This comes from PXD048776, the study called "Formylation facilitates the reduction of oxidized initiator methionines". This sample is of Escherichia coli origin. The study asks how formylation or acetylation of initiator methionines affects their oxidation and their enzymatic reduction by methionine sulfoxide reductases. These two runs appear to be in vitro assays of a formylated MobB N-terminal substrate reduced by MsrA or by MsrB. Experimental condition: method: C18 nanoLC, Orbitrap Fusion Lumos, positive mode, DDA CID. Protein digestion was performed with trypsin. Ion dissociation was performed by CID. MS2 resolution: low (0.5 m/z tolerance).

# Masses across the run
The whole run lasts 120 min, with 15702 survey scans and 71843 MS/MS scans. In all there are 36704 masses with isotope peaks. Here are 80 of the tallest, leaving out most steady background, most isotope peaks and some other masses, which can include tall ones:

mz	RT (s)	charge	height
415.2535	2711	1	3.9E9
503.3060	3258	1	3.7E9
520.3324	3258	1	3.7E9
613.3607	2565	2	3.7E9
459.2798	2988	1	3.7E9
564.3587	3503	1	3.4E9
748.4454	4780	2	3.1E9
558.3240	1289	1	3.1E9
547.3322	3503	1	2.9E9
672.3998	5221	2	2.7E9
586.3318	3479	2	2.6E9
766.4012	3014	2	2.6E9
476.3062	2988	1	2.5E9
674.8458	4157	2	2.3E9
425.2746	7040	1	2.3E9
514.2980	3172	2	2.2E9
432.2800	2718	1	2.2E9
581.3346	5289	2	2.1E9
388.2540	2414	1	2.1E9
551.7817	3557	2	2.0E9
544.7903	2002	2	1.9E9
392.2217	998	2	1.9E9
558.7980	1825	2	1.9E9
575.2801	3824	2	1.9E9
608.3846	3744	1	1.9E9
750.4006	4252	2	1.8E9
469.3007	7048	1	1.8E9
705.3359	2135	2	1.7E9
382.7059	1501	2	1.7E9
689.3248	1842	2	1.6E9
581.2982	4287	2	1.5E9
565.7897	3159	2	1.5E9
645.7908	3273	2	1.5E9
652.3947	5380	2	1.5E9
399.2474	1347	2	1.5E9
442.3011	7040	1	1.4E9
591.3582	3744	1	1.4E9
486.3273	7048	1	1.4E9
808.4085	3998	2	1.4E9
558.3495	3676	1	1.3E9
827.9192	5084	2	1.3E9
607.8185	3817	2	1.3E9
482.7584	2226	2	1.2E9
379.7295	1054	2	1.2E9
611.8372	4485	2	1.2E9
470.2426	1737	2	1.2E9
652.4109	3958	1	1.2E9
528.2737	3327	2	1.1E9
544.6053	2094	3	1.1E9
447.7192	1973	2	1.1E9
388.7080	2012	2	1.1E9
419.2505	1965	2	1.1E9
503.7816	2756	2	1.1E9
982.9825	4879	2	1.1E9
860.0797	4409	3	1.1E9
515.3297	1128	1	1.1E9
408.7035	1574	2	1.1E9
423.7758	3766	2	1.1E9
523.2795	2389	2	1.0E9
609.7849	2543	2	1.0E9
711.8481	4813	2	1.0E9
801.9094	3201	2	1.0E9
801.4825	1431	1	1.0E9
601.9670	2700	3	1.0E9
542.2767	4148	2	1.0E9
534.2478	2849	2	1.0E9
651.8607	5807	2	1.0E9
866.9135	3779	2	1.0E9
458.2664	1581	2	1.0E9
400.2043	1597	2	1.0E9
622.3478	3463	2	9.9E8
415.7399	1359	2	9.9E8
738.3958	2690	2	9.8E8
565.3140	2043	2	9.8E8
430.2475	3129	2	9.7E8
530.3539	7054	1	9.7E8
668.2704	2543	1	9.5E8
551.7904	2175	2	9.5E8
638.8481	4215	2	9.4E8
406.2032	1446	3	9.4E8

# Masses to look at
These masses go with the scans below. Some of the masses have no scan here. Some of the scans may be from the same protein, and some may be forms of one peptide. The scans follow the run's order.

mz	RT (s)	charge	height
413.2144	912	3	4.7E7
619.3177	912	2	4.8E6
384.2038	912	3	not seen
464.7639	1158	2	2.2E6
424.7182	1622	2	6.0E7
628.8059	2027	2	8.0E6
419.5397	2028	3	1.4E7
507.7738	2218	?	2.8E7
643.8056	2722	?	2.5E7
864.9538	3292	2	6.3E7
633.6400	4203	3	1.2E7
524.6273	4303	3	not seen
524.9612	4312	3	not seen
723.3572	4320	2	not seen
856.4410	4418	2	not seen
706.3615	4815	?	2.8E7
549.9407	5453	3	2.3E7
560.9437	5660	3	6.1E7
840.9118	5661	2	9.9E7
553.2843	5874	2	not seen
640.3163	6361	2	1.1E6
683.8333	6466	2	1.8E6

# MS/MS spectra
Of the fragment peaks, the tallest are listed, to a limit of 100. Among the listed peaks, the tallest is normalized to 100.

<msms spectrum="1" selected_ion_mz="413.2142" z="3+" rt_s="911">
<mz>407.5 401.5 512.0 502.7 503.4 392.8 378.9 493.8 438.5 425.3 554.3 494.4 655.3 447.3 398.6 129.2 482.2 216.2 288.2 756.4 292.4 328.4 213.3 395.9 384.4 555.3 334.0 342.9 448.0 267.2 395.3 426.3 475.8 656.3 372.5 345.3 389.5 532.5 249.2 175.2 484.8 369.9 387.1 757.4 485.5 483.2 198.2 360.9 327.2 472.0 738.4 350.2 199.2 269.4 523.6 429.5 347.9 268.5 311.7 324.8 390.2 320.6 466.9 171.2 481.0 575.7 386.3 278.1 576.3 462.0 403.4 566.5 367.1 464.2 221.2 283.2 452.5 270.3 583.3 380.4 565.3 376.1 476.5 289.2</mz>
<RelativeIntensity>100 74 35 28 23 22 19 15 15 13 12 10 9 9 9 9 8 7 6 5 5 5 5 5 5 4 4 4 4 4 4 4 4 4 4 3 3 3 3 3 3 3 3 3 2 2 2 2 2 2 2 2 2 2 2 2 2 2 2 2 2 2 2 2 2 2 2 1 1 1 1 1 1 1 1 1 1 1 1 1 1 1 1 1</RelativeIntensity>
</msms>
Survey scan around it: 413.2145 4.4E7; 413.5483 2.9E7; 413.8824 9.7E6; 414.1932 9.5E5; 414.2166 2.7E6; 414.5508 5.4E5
Candidate peptides:
#1 SKEHTTEHLR 99%
Protein: Uncharacterized protein YqjD (yqjD, P64583)
Explained peaks: 175.2 [y1 +R] | 288.2 [y2 +L] | 425.3 [y3 +H] | 554.3 [y4 +E] | 655.3 [y5 +T] | 756.4 [y6 +T] | 378.9 [y6(2+)] | 447.3 [y7(2+) +H] | 512.0 [y8(2+) +E] | 216.2 [b2 +SK] | 345.3 [b3 +E] | 482.2 [b4 +H] | 475.8 [b8(2+)] | 738.4 [y6-18] | 438.5 [y7-18(2+)] | 502.7 [y8-18(2+)] | 198.2 [b2-18] | 327.2 [b3-18] | 426.3 [y3 13C] | 483.2 [b4 13C] | 555.3 [y4 13C] | 656.3 [y5 13C] | 757.4 [y6 13C]

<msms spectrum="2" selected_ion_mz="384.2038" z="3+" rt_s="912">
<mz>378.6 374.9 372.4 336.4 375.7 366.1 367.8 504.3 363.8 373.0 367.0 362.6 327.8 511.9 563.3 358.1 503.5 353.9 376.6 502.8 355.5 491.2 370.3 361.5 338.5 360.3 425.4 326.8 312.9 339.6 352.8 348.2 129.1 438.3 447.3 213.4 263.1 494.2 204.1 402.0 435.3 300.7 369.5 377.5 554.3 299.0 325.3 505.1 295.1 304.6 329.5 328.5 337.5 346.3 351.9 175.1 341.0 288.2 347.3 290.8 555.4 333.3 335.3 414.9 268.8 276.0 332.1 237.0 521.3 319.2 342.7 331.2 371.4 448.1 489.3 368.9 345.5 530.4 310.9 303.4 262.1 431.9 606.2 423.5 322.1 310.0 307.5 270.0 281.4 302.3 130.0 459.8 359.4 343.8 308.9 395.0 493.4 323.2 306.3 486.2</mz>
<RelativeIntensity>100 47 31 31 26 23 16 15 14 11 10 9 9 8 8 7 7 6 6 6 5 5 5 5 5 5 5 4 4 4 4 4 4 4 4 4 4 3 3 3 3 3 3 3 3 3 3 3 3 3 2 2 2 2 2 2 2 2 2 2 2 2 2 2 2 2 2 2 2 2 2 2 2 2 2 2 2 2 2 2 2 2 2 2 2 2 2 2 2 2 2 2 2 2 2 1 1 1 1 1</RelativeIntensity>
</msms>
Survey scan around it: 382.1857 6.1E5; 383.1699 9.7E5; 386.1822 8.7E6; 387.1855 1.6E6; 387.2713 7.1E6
Relative to scan 1, this peptide measures about 87.03 Da lighter. Shared peaks include that scan's y1, y2, y4 and y8(2+).
Candidate peptides:
#1 KEHTTEHLR 98%
Protein: Uncharacterized protein YqjD (yqjD, P64583)
Explained peaks: 175.1 [y1 +R] | 288.2 [y2 +L] | 554.3 [y4 +EH] | 511.9 [y8(2+)] | 363.8 [b6(2+)]

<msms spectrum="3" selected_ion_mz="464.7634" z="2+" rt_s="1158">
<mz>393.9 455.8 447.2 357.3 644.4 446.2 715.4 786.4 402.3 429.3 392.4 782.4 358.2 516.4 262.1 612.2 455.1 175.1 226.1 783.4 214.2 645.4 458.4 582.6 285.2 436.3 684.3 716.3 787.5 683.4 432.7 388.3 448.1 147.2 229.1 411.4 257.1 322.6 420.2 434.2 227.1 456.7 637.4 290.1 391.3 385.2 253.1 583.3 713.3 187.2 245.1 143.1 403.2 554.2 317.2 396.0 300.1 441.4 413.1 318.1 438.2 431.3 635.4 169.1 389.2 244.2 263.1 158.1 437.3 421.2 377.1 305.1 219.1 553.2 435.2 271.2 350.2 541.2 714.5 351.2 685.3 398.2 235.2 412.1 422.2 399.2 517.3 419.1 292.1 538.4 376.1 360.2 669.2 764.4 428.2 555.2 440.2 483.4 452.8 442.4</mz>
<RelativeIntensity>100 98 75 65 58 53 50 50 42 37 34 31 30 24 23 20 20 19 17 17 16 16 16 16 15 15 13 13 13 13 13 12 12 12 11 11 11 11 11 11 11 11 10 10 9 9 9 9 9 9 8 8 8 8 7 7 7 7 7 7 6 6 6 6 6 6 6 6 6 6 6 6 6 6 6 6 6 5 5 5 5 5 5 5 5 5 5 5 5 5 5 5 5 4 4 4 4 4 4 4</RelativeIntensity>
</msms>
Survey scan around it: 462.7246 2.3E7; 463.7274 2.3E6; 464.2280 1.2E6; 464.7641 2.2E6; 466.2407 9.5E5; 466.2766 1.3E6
Candidate peptides:
#1 AAAAQQAGLK 99%
Protein: Uncharacterized protein YbcH (ybcH, P37325)
Explained peaks: 147.2 [y1 +K] | 317.2 [y3 +GL] | 388.3 [y4 +A] | 516.4 [y5 +Q] | 644.4 [y6 +Q] | 715.4 [y7 +A] | 786.4 [y8 +A] | 393.9 [y8(2+)] | 429.3 [y9(2+) +A] | 143.1 [b2 +AA] | 214.2 [b3 +A] | 285.2 [b4 +A] | 541.2 [b6 +QQ] | 782.4 [b9 +AGL] | 764.4 [b9-18] | 257.1 [a4] | 455.8 [precursor-18(2+)] | 517.3 [y5 13C] | 645.4 [y6 13C] | 716.3 [y7 13C] | 783.4 [b9 13C] | 787.5 [y8 13C]

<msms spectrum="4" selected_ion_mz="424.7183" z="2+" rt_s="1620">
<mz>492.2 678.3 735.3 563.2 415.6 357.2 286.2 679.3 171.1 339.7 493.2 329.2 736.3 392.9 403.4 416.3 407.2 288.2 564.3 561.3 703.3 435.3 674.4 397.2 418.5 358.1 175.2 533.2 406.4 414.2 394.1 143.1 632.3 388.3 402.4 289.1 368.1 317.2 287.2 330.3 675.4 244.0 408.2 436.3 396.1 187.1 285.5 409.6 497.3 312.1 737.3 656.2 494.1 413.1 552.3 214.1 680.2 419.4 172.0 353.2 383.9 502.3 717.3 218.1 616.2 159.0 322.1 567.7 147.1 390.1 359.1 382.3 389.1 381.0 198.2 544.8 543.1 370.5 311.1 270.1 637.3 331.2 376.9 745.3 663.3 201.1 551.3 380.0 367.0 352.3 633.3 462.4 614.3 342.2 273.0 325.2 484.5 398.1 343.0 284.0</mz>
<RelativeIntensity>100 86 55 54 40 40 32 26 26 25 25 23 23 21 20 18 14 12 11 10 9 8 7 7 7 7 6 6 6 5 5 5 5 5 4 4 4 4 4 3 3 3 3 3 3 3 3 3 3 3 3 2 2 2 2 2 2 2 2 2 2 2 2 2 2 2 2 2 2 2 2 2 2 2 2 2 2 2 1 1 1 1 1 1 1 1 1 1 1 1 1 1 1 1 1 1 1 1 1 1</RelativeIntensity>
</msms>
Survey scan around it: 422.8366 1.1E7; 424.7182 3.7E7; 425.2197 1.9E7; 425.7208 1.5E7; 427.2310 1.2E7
Candidate peptides:
#1 LGDAGM(ox)LR 99%
Protein: Ecotin (eco, P23827)
Explained peaks: 175.2 [y1 +R] | 288.2 [y2 +L] | 435.3 [y3 +M(ox)] | 492.2 [y4 +G] | 563.2 [y5 +A] | 678.3 [y6 +D] | 339.7 [y6(2+)] | 735.3 [y7 +G] | 171.1 [b2 +LG] | 286.2 [b3 +D] | 357.2 [b4 +A] | 414.2 [b5 +G] | 561.3 [b6 +M(ox)] | 674.4 [b7 +L] | 396.1 [b5-18] | 656.2 [b7-18] | 143.1 [a2] | 329.2 [a4] | 533.2 [a6] | 415.6 [precursor-18(2+)] | 358.1 [b4 13C] | 436.3 [y3 13C] | 493.2 [y4 13C] | 564.3 [y5 13C] | 675.4 [b7 13C] | 679.3 [y6 13C] | 736.3 [y7 13C]

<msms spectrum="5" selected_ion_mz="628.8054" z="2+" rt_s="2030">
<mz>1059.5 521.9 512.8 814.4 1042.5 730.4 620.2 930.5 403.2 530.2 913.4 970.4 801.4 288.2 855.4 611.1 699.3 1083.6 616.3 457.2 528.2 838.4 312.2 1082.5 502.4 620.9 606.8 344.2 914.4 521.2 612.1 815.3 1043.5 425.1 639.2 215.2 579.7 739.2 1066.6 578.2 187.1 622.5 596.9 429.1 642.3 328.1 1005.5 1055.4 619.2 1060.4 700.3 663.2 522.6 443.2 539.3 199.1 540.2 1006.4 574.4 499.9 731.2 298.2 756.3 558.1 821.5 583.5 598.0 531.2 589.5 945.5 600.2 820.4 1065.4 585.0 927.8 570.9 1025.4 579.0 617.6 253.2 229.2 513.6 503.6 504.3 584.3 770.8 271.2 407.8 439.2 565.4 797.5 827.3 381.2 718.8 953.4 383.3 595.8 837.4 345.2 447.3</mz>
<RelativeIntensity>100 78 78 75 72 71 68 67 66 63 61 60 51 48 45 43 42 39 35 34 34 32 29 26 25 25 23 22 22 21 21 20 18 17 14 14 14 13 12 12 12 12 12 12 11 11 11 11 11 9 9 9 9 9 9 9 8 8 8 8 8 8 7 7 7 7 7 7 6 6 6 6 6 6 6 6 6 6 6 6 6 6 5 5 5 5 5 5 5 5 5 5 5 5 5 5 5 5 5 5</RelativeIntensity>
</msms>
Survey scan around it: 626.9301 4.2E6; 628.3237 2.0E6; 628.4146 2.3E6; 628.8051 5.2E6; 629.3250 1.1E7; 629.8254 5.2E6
Candidate peptides:
#1 TLEVDC(cam)NLHR 99%
Protein: Ecotin (eco, P23827)
Explained peaks: 312.2 [y2 +HR] | 539.3 [y4 +NL] | 699.3 [y5 +C(cam)] | 814.4 [y6 +D] | 913.4 [y7 +V] | 457.2 [y7(2+)] | 1042.5 [y8 +E] | 521.9 [y8(2+)] | 578.2 [y9(2+) +L] | 215.2 [b2 +TL] | 344.2 [b3 +E] | 443.2 [b4 +V] | 558.1 [b5 +D] | 945.5 [b8 +C(cam)NL] | 1082.5 [b9 +H] | 1025.4 [y8-17] | 1065.4 [b9-17] | 187.1 [a2] | 425.1 [y3 or b4-18] | 620.2 [precursor-18(2+)] | 914.4 [y7 13C] | 1043.5 [y8 13C]

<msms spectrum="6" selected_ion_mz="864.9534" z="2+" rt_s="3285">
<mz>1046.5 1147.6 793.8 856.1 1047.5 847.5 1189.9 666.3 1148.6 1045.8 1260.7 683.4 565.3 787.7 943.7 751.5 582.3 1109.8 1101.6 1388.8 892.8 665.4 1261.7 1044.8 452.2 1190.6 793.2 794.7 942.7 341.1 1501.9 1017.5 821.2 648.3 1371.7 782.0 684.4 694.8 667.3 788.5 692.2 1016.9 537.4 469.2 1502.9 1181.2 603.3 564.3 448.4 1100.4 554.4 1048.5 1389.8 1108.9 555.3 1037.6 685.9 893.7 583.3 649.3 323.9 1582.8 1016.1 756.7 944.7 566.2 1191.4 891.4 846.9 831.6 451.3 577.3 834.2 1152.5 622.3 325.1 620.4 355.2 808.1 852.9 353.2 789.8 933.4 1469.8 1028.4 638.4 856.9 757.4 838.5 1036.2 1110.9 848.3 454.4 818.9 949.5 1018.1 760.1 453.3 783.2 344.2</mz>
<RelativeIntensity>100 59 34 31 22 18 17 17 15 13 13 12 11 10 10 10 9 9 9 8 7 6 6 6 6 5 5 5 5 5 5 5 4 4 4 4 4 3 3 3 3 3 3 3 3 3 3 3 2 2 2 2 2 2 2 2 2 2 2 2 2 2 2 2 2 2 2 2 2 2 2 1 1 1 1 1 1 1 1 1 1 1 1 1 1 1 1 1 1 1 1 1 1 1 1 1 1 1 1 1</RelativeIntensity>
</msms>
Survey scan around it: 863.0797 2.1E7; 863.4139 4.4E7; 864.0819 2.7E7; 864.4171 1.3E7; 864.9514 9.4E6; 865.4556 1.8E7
Candidate peptides:
#1 QVIQLTPQEDESTLK 99%
Protein: Ecotin (eco, P23827)
Explained peaks: 448.4 [y4] | 1046.5 [y9] | 1147.6 [y10 +T] | 1260.7 [y11 +L] | 1388.8 [y12 +Q] | 694.8 [y12(2+)] | 1501.9 [y13 +I] | 751.5 [y13(2+)] | 341.1 [b3 +QVI] | 469.2 [b4 +Q] | 582.3 [b5 +L] | 683.4 [b6 +T] | 1037.6 [b9 +PQE] | 1371.7 [y12-17] | 452.2 [b4-17] | 564.3 [b5-18] | 665.4 [b6-18] | 666.3 [b6-17] | 554.4 [a5] | 565.3 [b5-17 or y10-18(2+)] | 856.1 [precursor-18(2+)] | 453.3 [b4-17 13C] | 583.3 [b5 13C] | 667.3 [b6-17 13C] | 684.4 [b6 13C] | 1047.5 [y9 13C] | 1148.6 [y10 13C] | 1261.7 [y11 13C] | 1389.8 [y12 13C] | 1502.9 [y13 13C]

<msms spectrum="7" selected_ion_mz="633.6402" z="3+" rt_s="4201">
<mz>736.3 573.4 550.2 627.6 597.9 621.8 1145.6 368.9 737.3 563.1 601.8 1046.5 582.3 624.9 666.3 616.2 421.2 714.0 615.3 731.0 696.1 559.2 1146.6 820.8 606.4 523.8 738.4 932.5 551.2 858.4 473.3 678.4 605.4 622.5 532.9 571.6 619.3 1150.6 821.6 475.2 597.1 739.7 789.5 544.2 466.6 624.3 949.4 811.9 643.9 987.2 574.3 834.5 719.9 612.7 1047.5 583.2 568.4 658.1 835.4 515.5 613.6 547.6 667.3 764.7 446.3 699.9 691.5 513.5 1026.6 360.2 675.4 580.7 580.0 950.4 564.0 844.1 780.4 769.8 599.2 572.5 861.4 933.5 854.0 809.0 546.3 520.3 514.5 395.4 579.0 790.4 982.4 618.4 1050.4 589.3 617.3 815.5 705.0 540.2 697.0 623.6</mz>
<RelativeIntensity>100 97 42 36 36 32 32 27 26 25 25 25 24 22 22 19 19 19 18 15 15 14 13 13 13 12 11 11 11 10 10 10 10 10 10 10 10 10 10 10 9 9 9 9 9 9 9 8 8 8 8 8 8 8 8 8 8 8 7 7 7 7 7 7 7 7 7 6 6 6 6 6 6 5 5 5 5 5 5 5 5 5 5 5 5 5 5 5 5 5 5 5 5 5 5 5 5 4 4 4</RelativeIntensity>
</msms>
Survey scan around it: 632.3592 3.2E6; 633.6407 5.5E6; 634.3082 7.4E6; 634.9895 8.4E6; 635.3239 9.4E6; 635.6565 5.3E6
Candidate peptides:
#1 EELEQHLANVWEVM(ox)R 99%
Protein: L-serine dehydratase 2 (sdaB, P30744)
Explained peaks: 421.2 [y3 +VM(ox)R] | 550.2 [y4 +E] | 736.3 [y5 +W] | 368.9 [y5(2+)] | 949.4 [y7 +NV] | 475.2 [y7(2+)] | 699.9 [y11(2+)] | 820.8 [y13(2+) +LE] | 532.9 [b9(2+)] | 582.3 [b10(2+) +V] | 675.4 [b11(2+) +W] | 789.5 [b13(2+) +EV] | 1046.5 [b9-18] | 1145.6 [b10-18] | 573.4 [b10-18(2+)] | 731.0 [b12-18(2+)] | 932.5 [b8-18 or y7-17] | 627.6 [precursor-18(3+)] | 551.2 [y4 13C] | 737.3 [y5 13C] | 1146.6 [b10-18 13C]

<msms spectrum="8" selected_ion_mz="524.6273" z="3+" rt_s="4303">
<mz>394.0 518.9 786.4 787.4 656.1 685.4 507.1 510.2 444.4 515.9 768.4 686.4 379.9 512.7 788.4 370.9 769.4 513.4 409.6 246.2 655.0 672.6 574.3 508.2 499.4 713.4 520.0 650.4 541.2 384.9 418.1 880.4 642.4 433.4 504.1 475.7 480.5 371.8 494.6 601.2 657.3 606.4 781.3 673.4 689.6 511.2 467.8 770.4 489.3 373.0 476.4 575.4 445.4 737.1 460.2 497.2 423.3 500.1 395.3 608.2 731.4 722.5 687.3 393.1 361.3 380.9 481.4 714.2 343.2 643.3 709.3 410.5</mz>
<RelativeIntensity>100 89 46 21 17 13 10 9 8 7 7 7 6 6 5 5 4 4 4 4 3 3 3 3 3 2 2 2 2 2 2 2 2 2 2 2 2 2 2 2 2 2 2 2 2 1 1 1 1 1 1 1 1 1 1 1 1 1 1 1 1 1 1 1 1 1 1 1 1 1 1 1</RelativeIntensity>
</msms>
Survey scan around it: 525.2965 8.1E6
Candidate peptides:
#1 LPIVVYTPDNVDVK 99%
Protein: Ecotin (eco, P23827)
Explained peaks: 246.2 [y2 +VK] | 574.3 [y5 +NVD] | 444.4 [y8(2+) +TPD] | 685.4 [b6] | 713.4 [b13(2+)] | 394.0 [y7(2+) or b7(2+)] | 786.4 [b7 or y7] | 518.9 [precursor-18(3+)] | 575.4 [y5 13C] | 686.4 [b6 13C]

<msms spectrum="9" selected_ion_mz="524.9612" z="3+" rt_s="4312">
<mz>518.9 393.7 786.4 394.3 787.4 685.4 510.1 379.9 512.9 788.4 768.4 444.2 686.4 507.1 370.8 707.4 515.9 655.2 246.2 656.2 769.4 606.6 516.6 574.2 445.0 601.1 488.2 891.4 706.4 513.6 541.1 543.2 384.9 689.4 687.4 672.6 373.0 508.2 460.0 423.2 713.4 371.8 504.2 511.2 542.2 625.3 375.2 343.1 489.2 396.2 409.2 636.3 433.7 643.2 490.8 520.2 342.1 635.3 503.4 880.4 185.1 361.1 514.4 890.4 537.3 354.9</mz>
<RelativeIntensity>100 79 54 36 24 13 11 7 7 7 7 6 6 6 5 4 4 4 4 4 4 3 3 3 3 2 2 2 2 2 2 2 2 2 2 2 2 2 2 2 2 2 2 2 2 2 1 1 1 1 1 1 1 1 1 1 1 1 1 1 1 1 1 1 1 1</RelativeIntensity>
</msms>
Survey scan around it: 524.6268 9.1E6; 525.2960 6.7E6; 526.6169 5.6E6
Candidate peptides:
#1 LPIVVYTPDNVDVK isolated at M+1 99%
Protein: Ecotin (eco, P23827)
Explained peaks: 246.2 [y2 +VK] | 574.2 [y5 +NVD] | 444.2 [y8(2+) +TPD] | 685.4 [b6] | 393.7 [y7(2+) or b7(2+)] | 786.4 [y7 or b7] | 518.9 [precursor-18(3+)] | 686.4 [b6 13C]

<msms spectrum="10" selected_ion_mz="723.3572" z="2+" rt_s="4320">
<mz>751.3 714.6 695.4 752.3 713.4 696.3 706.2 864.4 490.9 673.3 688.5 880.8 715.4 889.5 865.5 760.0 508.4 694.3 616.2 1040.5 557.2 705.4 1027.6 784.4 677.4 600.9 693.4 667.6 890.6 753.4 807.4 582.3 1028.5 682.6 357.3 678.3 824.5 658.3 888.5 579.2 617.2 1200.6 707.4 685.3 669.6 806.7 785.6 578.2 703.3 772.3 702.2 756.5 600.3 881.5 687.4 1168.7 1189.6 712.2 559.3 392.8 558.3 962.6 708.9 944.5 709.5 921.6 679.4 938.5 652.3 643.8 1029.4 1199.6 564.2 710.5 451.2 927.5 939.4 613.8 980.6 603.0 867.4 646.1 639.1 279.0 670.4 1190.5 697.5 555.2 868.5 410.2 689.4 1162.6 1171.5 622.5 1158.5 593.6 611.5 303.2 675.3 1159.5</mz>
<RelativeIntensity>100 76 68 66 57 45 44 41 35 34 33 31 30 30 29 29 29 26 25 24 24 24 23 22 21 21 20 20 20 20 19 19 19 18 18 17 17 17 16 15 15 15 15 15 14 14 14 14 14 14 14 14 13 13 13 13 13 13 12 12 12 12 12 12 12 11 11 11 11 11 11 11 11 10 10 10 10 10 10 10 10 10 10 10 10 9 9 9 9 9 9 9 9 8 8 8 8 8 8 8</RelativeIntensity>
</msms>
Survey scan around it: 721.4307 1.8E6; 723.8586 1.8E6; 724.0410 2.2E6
Candidate peptides:
#1 FVTAYLGDAGM(diox)LR 90%
Protein: Ecotin (eco, P23827)
Explained peaks: 451.2 [y3 +M(diox)LR] | 579.2 [y5 +AG] | 694.3 [y6 +D] | 751.3 [y7 +G] | 864.4 [y8 +L] | 1027.6 [y9 +Y] | 1199.6 [y11 +TA] | 582.3 [b5] | 695.4 [b6 +L] | 867.4 [b8 +GD] | 938.5 [b9 +A] | 1158.5 [b11 +GM(diox)] | 564.2 [b5-18] | 677.4 [b6-18] | 714.6 [precursor-18(2+)] | 1028.5 [y9 13C]

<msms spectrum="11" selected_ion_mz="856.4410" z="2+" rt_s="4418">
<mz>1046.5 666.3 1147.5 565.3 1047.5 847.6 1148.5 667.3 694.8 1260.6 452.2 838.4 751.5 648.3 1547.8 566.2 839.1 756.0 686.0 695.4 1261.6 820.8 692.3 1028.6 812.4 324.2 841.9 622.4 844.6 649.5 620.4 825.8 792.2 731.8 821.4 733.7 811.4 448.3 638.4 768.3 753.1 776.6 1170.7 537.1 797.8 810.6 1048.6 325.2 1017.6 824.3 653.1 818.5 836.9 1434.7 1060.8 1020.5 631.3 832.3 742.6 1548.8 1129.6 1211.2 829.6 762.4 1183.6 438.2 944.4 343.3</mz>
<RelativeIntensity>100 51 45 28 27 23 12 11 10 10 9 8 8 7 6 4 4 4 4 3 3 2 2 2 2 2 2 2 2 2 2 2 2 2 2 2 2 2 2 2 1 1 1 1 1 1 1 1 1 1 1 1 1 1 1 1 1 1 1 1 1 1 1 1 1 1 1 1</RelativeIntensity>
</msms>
Relative to scan 6, the neutral mass is about 17.02 Da lighter. Recurring here: scan 6's y4, y9, y10, y11, y12(2+) and y13(2+). Moved by the same mass: scan 6's b3 to 324.2, b4 to 452.2, b5 to 565.3, b6 to 666.3.
Candidate peptides:
#1 (pyro)-QVIQLTPQEDESTLK 99%
Protein: Ecotin (eco, P23827)
Explained peaks: 448.3 [y4] | 692.3 [y6 +DE] | 1046.5 [y9 +PQE] | 1147.5 [y10 +T] | 1260.6 [y11 +L] | 694.8 [y12(2+) +Q] | 751.5 [y13(2+) +I] | 324.2 [b3 +(pyro)-QVI] | 452.2 [b4 +Q] | 565.3 [b5 +L] | 666.3 [b6 +T] | 1028.6 [y9-18] | 686.0 [y12-18(2+)] | 648.3 [b6-18] | 1547.8 [b14-18] | 847.6 [precursor-18(2+)] | 566.2 [b5 13C] | 667.3 [b6 13C] | 1047.5 [y9 13C] | 1148.5 [y10 13C] | 1261.6 [y11 13C] | 1548.8 [b14-18 13C]

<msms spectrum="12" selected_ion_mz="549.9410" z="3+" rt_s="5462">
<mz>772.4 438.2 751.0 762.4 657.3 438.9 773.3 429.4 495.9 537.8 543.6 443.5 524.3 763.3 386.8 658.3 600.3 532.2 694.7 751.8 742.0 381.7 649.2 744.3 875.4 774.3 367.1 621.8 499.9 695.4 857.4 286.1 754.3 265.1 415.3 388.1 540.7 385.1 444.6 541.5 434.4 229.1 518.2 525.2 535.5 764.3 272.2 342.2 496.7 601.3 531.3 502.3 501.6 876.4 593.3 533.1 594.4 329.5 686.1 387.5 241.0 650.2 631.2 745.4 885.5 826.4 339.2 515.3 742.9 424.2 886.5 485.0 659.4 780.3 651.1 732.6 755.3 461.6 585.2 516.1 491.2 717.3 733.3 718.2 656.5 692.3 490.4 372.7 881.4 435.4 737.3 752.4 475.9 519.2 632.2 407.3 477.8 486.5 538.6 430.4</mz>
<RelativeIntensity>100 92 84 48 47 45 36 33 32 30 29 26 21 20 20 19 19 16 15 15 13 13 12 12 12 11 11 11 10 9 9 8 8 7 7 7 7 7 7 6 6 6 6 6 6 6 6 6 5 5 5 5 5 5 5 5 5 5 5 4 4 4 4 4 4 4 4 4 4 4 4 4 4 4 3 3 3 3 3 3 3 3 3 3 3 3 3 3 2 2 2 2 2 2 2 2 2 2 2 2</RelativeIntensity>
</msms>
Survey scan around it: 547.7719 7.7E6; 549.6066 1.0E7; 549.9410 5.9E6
Candidate peptides:
#1 EEFGGELIDGGPWLK isolated at M+1 90%
Protein: Isocitrate dehydrogenase [NADP] (icd, P08200)
Explained peaks: 600.3 [y5] | 657.3 [y6 +G] | 772.4 [y7 +D] | 386.8 [y7(2+)] | 885.5 [y8 +I] | 443.5 [y8(2+)] | 499.9 [y9(2+) +L] | 621.8 [y12(2+) +GGE] | 649.2 [b6] | 762.4 [b7 +L] | 381.7 [b7(2+)] | 875.4 [b8 +I] | 438.2 [b8(2+)] | 495.9 [b9(2+) +D] | 524.3 [b10(2+) +G] | 751.0 [b14(2+)] | 388.1 [b3-18] | 744.3 [b7-18] | 857.4 [b8-18] | 429.4 [b8-18(2+)] | 742.0 [b14-18(2+)] | 694.7 [y13(2+) or b13(2+)] | 650.2 [b6 13C] | 658.3 [y6 13C] | 745.4 [b7-18 13C] | 763.3 [b7 13C] | 773.3 [y7 13C] | 876.4 [b8 13C]

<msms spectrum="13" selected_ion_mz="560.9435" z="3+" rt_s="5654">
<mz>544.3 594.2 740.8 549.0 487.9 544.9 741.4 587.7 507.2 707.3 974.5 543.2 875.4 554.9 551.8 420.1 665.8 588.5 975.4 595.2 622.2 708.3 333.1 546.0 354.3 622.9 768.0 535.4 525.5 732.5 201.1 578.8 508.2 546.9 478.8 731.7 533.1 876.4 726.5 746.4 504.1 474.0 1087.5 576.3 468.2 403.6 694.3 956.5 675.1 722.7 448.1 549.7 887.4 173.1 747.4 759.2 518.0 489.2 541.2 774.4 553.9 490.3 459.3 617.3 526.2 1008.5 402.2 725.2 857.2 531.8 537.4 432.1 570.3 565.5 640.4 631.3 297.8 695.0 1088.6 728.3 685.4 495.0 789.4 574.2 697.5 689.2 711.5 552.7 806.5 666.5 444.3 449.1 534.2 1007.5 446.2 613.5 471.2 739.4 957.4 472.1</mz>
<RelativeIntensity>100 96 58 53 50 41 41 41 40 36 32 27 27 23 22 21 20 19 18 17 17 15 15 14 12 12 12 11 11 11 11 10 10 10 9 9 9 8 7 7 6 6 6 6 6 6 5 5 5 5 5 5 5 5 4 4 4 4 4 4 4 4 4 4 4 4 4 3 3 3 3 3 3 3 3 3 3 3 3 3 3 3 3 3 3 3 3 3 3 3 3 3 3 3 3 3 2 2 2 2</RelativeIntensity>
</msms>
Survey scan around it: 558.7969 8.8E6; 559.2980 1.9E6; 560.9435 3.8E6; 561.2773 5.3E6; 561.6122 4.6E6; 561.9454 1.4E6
Candidate peptides:
#1 SLSDTLEEVLSSSGEK 99%
Protein: Uncharacterized protein YqjD (yqjD, P64583)
Explained peaks: 333.1 [y3 +GEK] | 420.1 [y4 +S] | 507.2 [y5 +S] | 594.2 [y6 +S] | 707.3 [y7 +L] | 354.3 [y7(2+)] | 806.5 [y8 +V] | 468.2 [y9(2+) +E] | 533.1 [y10(2+) +E] | 740.8 [y14(2+)] | 201.1 [b2 +SL] | 504.1 [b5 +SDT] | 617.3 [b6 +L] | 746.4 [b7 +E] | 875.4 [b8 +E] | 974.5 [b9 +V] | 487.9 [b9(2+)] | 1087.5 [b10 +L] | 544.3 [b10(2+)] | 587.7 [b11(2+) +S] | 768.0 [b15(2+)] | 402.2 [y4-18] | 489.2 [y5-18] | 728.3 [b7-18] | 478.8 [b9-18(2+)] | 535.4 [b10-18(2+)] | 578.8 [b11-18(2+)] | 622.2 [b12-18(2+)] | 665.8 [b13-18(2+)] | 173.1 [a2] | 554.9 [precursor-18(3+)] | 508.2 [y5 13C] | 595.2 [y6 13C] | 708.3 [y7 13C] | 876.4 [b8 13C] | 975.4 [b9 13C] | 1088.6 [b10 13C]

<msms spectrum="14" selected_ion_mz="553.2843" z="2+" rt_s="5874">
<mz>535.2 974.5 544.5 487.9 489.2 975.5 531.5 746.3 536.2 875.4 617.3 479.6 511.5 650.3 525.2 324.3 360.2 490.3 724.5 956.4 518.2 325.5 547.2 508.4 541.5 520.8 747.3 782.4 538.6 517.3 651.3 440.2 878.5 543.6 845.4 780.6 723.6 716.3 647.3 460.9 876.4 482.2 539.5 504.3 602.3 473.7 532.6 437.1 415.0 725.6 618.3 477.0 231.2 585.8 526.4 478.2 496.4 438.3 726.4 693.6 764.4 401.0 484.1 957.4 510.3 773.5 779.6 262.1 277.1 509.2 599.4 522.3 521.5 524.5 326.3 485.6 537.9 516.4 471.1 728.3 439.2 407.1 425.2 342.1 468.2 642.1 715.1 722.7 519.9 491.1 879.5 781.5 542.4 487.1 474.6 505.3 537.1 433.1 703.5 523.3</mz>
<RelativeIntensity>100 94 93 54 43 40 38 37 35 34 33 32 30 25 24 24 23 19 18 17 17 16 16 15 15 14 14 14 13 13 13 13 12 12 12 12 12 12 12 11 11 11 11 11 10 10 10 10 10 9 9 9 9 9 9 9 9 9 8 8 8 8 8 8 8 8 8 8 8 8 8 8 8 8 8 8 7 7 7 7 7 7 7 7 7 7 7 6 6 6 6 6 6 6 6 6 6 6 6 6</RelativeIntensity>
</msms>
Compared with scan 13, this peptide measures about 575.25 Da lighter. Recurring here: scan 13's b5, b6, b7, b8 and b9. Moved by the same mass: that scan's y8 to 231.2 (y2 here).
Candidate peptides:
#1 SLSDTLEEVL 99%
Protein: Uncharacterized protein YqjD (yqjD, P64583)
Explained peaks: 231.2 [y2 +VL] | 360.2 [y3 +E] | 489.2 [y4 +E] | 602.3 [y5 +L] | 703.5 [y6 +T] | 504.3 [b5] | 617.3 [b6 +L] | 746.3 [b7 +E] | 875.4 [b8 +E] | 974.5 [b9 +V] | 342.1 [y3-18] | 599.4 [b6-18] | 728.3 [b7-18] | 956.4 [b9-18] | 544.5 [precursor-18(2+)] | 490.3 [y4 13C] | 618.3 [b6 13C] | 747.3 [b7 13C] | 876.4 [b8 13C] | 957.4 [b9-18 13C] | 975.5 [b9 13C]

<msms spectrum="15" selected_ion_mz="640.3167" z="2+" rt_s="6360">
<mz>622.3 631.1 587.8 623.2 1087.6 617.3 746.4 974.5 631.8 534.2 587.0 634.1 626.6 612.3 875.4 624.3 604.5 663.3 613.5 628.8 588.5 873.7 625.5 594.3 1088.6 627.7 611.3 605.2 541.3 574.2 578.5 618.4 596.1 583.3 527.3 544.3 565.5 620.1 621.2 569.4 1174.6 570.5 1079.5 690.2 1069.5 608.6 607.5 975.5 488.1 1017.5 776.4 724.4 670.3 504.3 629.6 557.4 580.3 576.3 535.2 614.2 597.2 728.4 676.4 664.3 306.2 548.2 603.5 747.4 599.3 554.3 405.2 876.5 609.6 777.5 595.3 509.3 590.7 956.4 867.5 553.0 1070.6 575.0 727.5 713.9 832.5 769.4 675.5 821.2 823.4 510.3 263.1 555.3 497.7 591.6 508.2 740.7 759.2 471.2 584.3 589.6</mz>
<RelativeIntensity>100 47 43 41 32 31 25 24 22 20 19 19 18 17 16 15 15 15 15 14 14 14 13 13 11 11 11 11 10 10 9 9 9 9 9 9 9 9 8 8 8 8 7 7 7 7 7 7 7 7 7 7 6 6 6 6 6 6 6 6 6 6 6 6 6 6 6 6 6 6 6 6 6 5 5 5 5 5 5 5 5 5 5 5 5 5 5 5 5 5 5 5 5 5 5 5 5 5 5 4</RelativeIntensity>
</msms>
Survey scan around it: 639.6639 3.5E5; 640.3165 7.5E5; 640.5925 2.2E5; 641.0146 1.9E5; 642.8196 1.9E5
Against scan 14, this peptide measures about 174.06 Da heavier. Recurring here: scan 14's b5, b6, b7, b8 and b9. Moved by the same mass: scan 14's y2 to 405.2 (y4 here), y3 to 534.2 (y5 here), y4 to 663.3 (y6 here), y5 to 776.4 (y7 here).
Candidate peptides:
#1 SLSDTLEEVLSS 99%
Protein: Uncharacterized protein YqjD (yqjD, P64583)
Explained peaks: 306.2 [y3 +LSS] | 405.2 [y4 +V] | 534.2 [y5 +E] | 663.3 [y6 +E] | 776.4 [y7 +L] | 1079.5 [y10 +SDT] | 504.3 [b5] | 617.3 [b6 +L] | 746.4 [b7 +E] | 875.4 [b8 +E] | 974.5 [b9 +V] | 1087.6 [b10 +L] | 599.3 [b6-18] | 728.4 [b7-18] | 956.4 [b9-18] | 1069.5 [b10-18] | 631.1 [precursor-18(2+)] | 535.2 [y5 13C] | 618.4 [b6 13C] | 664.3 [y6 13C] | 747.4 [b7 13C] | 876.5 [b8 13C] | 975.5 [b9 13C] | 1070.6 [b10-18 13C] | 1088.6 [b10 13C]

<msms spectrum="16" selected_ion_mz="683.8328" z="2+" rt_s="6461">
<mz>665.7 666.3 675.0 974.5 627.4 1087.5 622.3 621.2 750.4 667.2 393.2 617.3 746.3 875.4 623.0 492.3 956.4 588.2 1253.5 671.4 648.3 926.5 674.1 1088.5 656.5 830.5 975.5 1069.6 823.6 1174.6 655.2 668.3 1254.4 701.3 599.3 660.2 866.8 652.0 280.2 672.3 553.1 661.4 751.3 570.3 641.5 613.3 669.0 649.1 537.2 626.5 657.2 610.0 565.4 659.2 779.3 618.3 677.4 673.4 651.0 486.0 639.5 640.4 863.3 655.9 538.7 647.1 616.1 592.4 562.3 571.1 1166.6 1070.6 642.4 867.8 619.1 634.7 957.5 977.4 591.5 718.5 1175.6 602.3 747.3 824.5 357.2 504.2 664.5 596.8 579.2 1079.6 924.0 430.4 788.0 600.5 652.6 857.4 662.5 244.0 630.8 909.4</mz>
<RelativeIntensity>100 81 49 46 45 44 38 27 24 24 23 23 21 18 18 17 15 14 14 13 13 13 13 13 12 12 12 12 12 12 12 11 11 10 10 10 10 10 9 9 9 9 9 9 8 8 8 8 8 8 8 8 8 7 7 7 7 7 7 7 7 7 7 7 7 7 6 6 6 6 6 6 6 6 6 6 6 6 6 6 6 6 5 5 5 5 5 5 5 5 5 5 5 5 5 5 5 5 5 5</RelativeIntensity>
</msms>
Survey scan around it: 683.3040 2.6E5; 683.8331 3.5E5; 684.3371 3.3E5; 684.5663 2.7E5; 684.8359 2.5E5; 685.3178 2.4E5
Compared with scan 15, this peptide measures about 87.03 Da heavier. The peaks in common include that scan's b5, b6, b7, b8, b9 and b10. Moved by the same mass: that scan's y3 to 393.2 (y4 here), y4 to 492.3 (y5 here), y5 to 621.2 (y6 here), y6 to 750.4 (y7 here), y10 to 1166.6 (y11 here).
Candidate peptides:
#1 SLSDTLEEVLSSS 99%
Protein: Uncharacterized protein YqjD (yqjD, P64583)
Explained peaks: 280.2 [y3 +SSS] | 393.2 [y4 +L] | 492.3 [y5 +V] | 621.2 [y6 +E] | 750.4 [y7 +E] | 1079.6 [y10 +DTL] | 1166.6 [y11 +S] | 504.2 [b5] | 617.3 [b6 +L] | 746.3 [b7 +E] | 875.4 [b8 +E] | 974.5 [b9 +V] | 1087.5 [b10 +L] | 1174.6 [b11 +S] | 599.3 [b6-18] | 857.4 [b8-18] | 956.4 [b9-18] | 1069.6 [b10-18] | 675.0 [precursor-18(2+)] | 618.3 [b6 13C] | 747.3 [b7 13C] | 751.3 [y7 13C] | 957.5 [b9-18 13C] | 975.5 [b9 13C] | 1070.6 [b10-18 13C] | 1088.5 [b10 13C] | 1175.6 [b11 13C]

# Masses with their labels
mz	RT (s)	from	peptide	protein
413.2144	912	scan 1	SKEHTTEHLR	yqjD
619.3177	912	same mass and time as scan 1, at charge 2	SKEHTTEHLR	yqjD
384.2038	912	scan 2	KEHTTEHLR	yqjD
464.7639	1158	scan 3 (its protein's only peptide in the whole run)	AAAAQQAGLK	ybcH (rests on one peptide)
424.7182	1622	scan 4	LGDAGM(ox)LR	eco
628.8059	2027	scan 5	TLEVDC(cam)NLHR	eco
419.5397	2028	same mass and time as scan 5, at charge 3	TLEVDC(cam)NLHR	eco
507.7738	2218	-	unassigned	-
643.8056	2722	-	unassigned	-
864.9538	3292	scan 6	QVIQLTPQEDESTLK	eco
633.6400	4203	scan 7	EELEQHLANVWEVM(ox)R	sdaB
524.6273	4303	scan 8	LPIVVYTPDNVDVK	eco
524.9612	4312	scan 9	LPIVVYTPDNVDVK isolated at M+1	eco
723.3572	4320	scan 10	FVTAYLGDAGM(diox)LR	eco
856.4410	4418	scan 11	(pyro)-QVIQLTPQEDESTLK	eco
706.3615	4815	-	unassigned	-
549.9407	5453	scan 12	EEFGGELIDGGPWLK isolated at M+1	icd
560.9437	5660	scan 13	SLSDTLEEVLSSSGEK	yqjD
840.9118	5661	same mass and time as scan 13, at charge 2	SLSDTLEEVLSSSGEK	yqjD
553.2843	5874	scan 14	SLSDTLEEVL	yqjD
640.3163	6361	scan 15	SLSDTLEEVLSS	yqjD
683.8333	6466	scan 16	SLSDTLEEVLSSS	yqjD

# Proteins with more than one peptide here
- Scans 1, 2, 13, 14, 15 and 16: 6 peptides of Uncharacterized protein YqjD (yqjD, P64583). These scans cover residues 2-11 and 16-31 of its 101 residues.
- Scans 4, 5, 6, 8, 9, 10 and 11: 5 peptides of Ecotin (eco, P23827). These scans cover residues 43-57, 65-74, 116-128 and 133-146 of its 162 residues.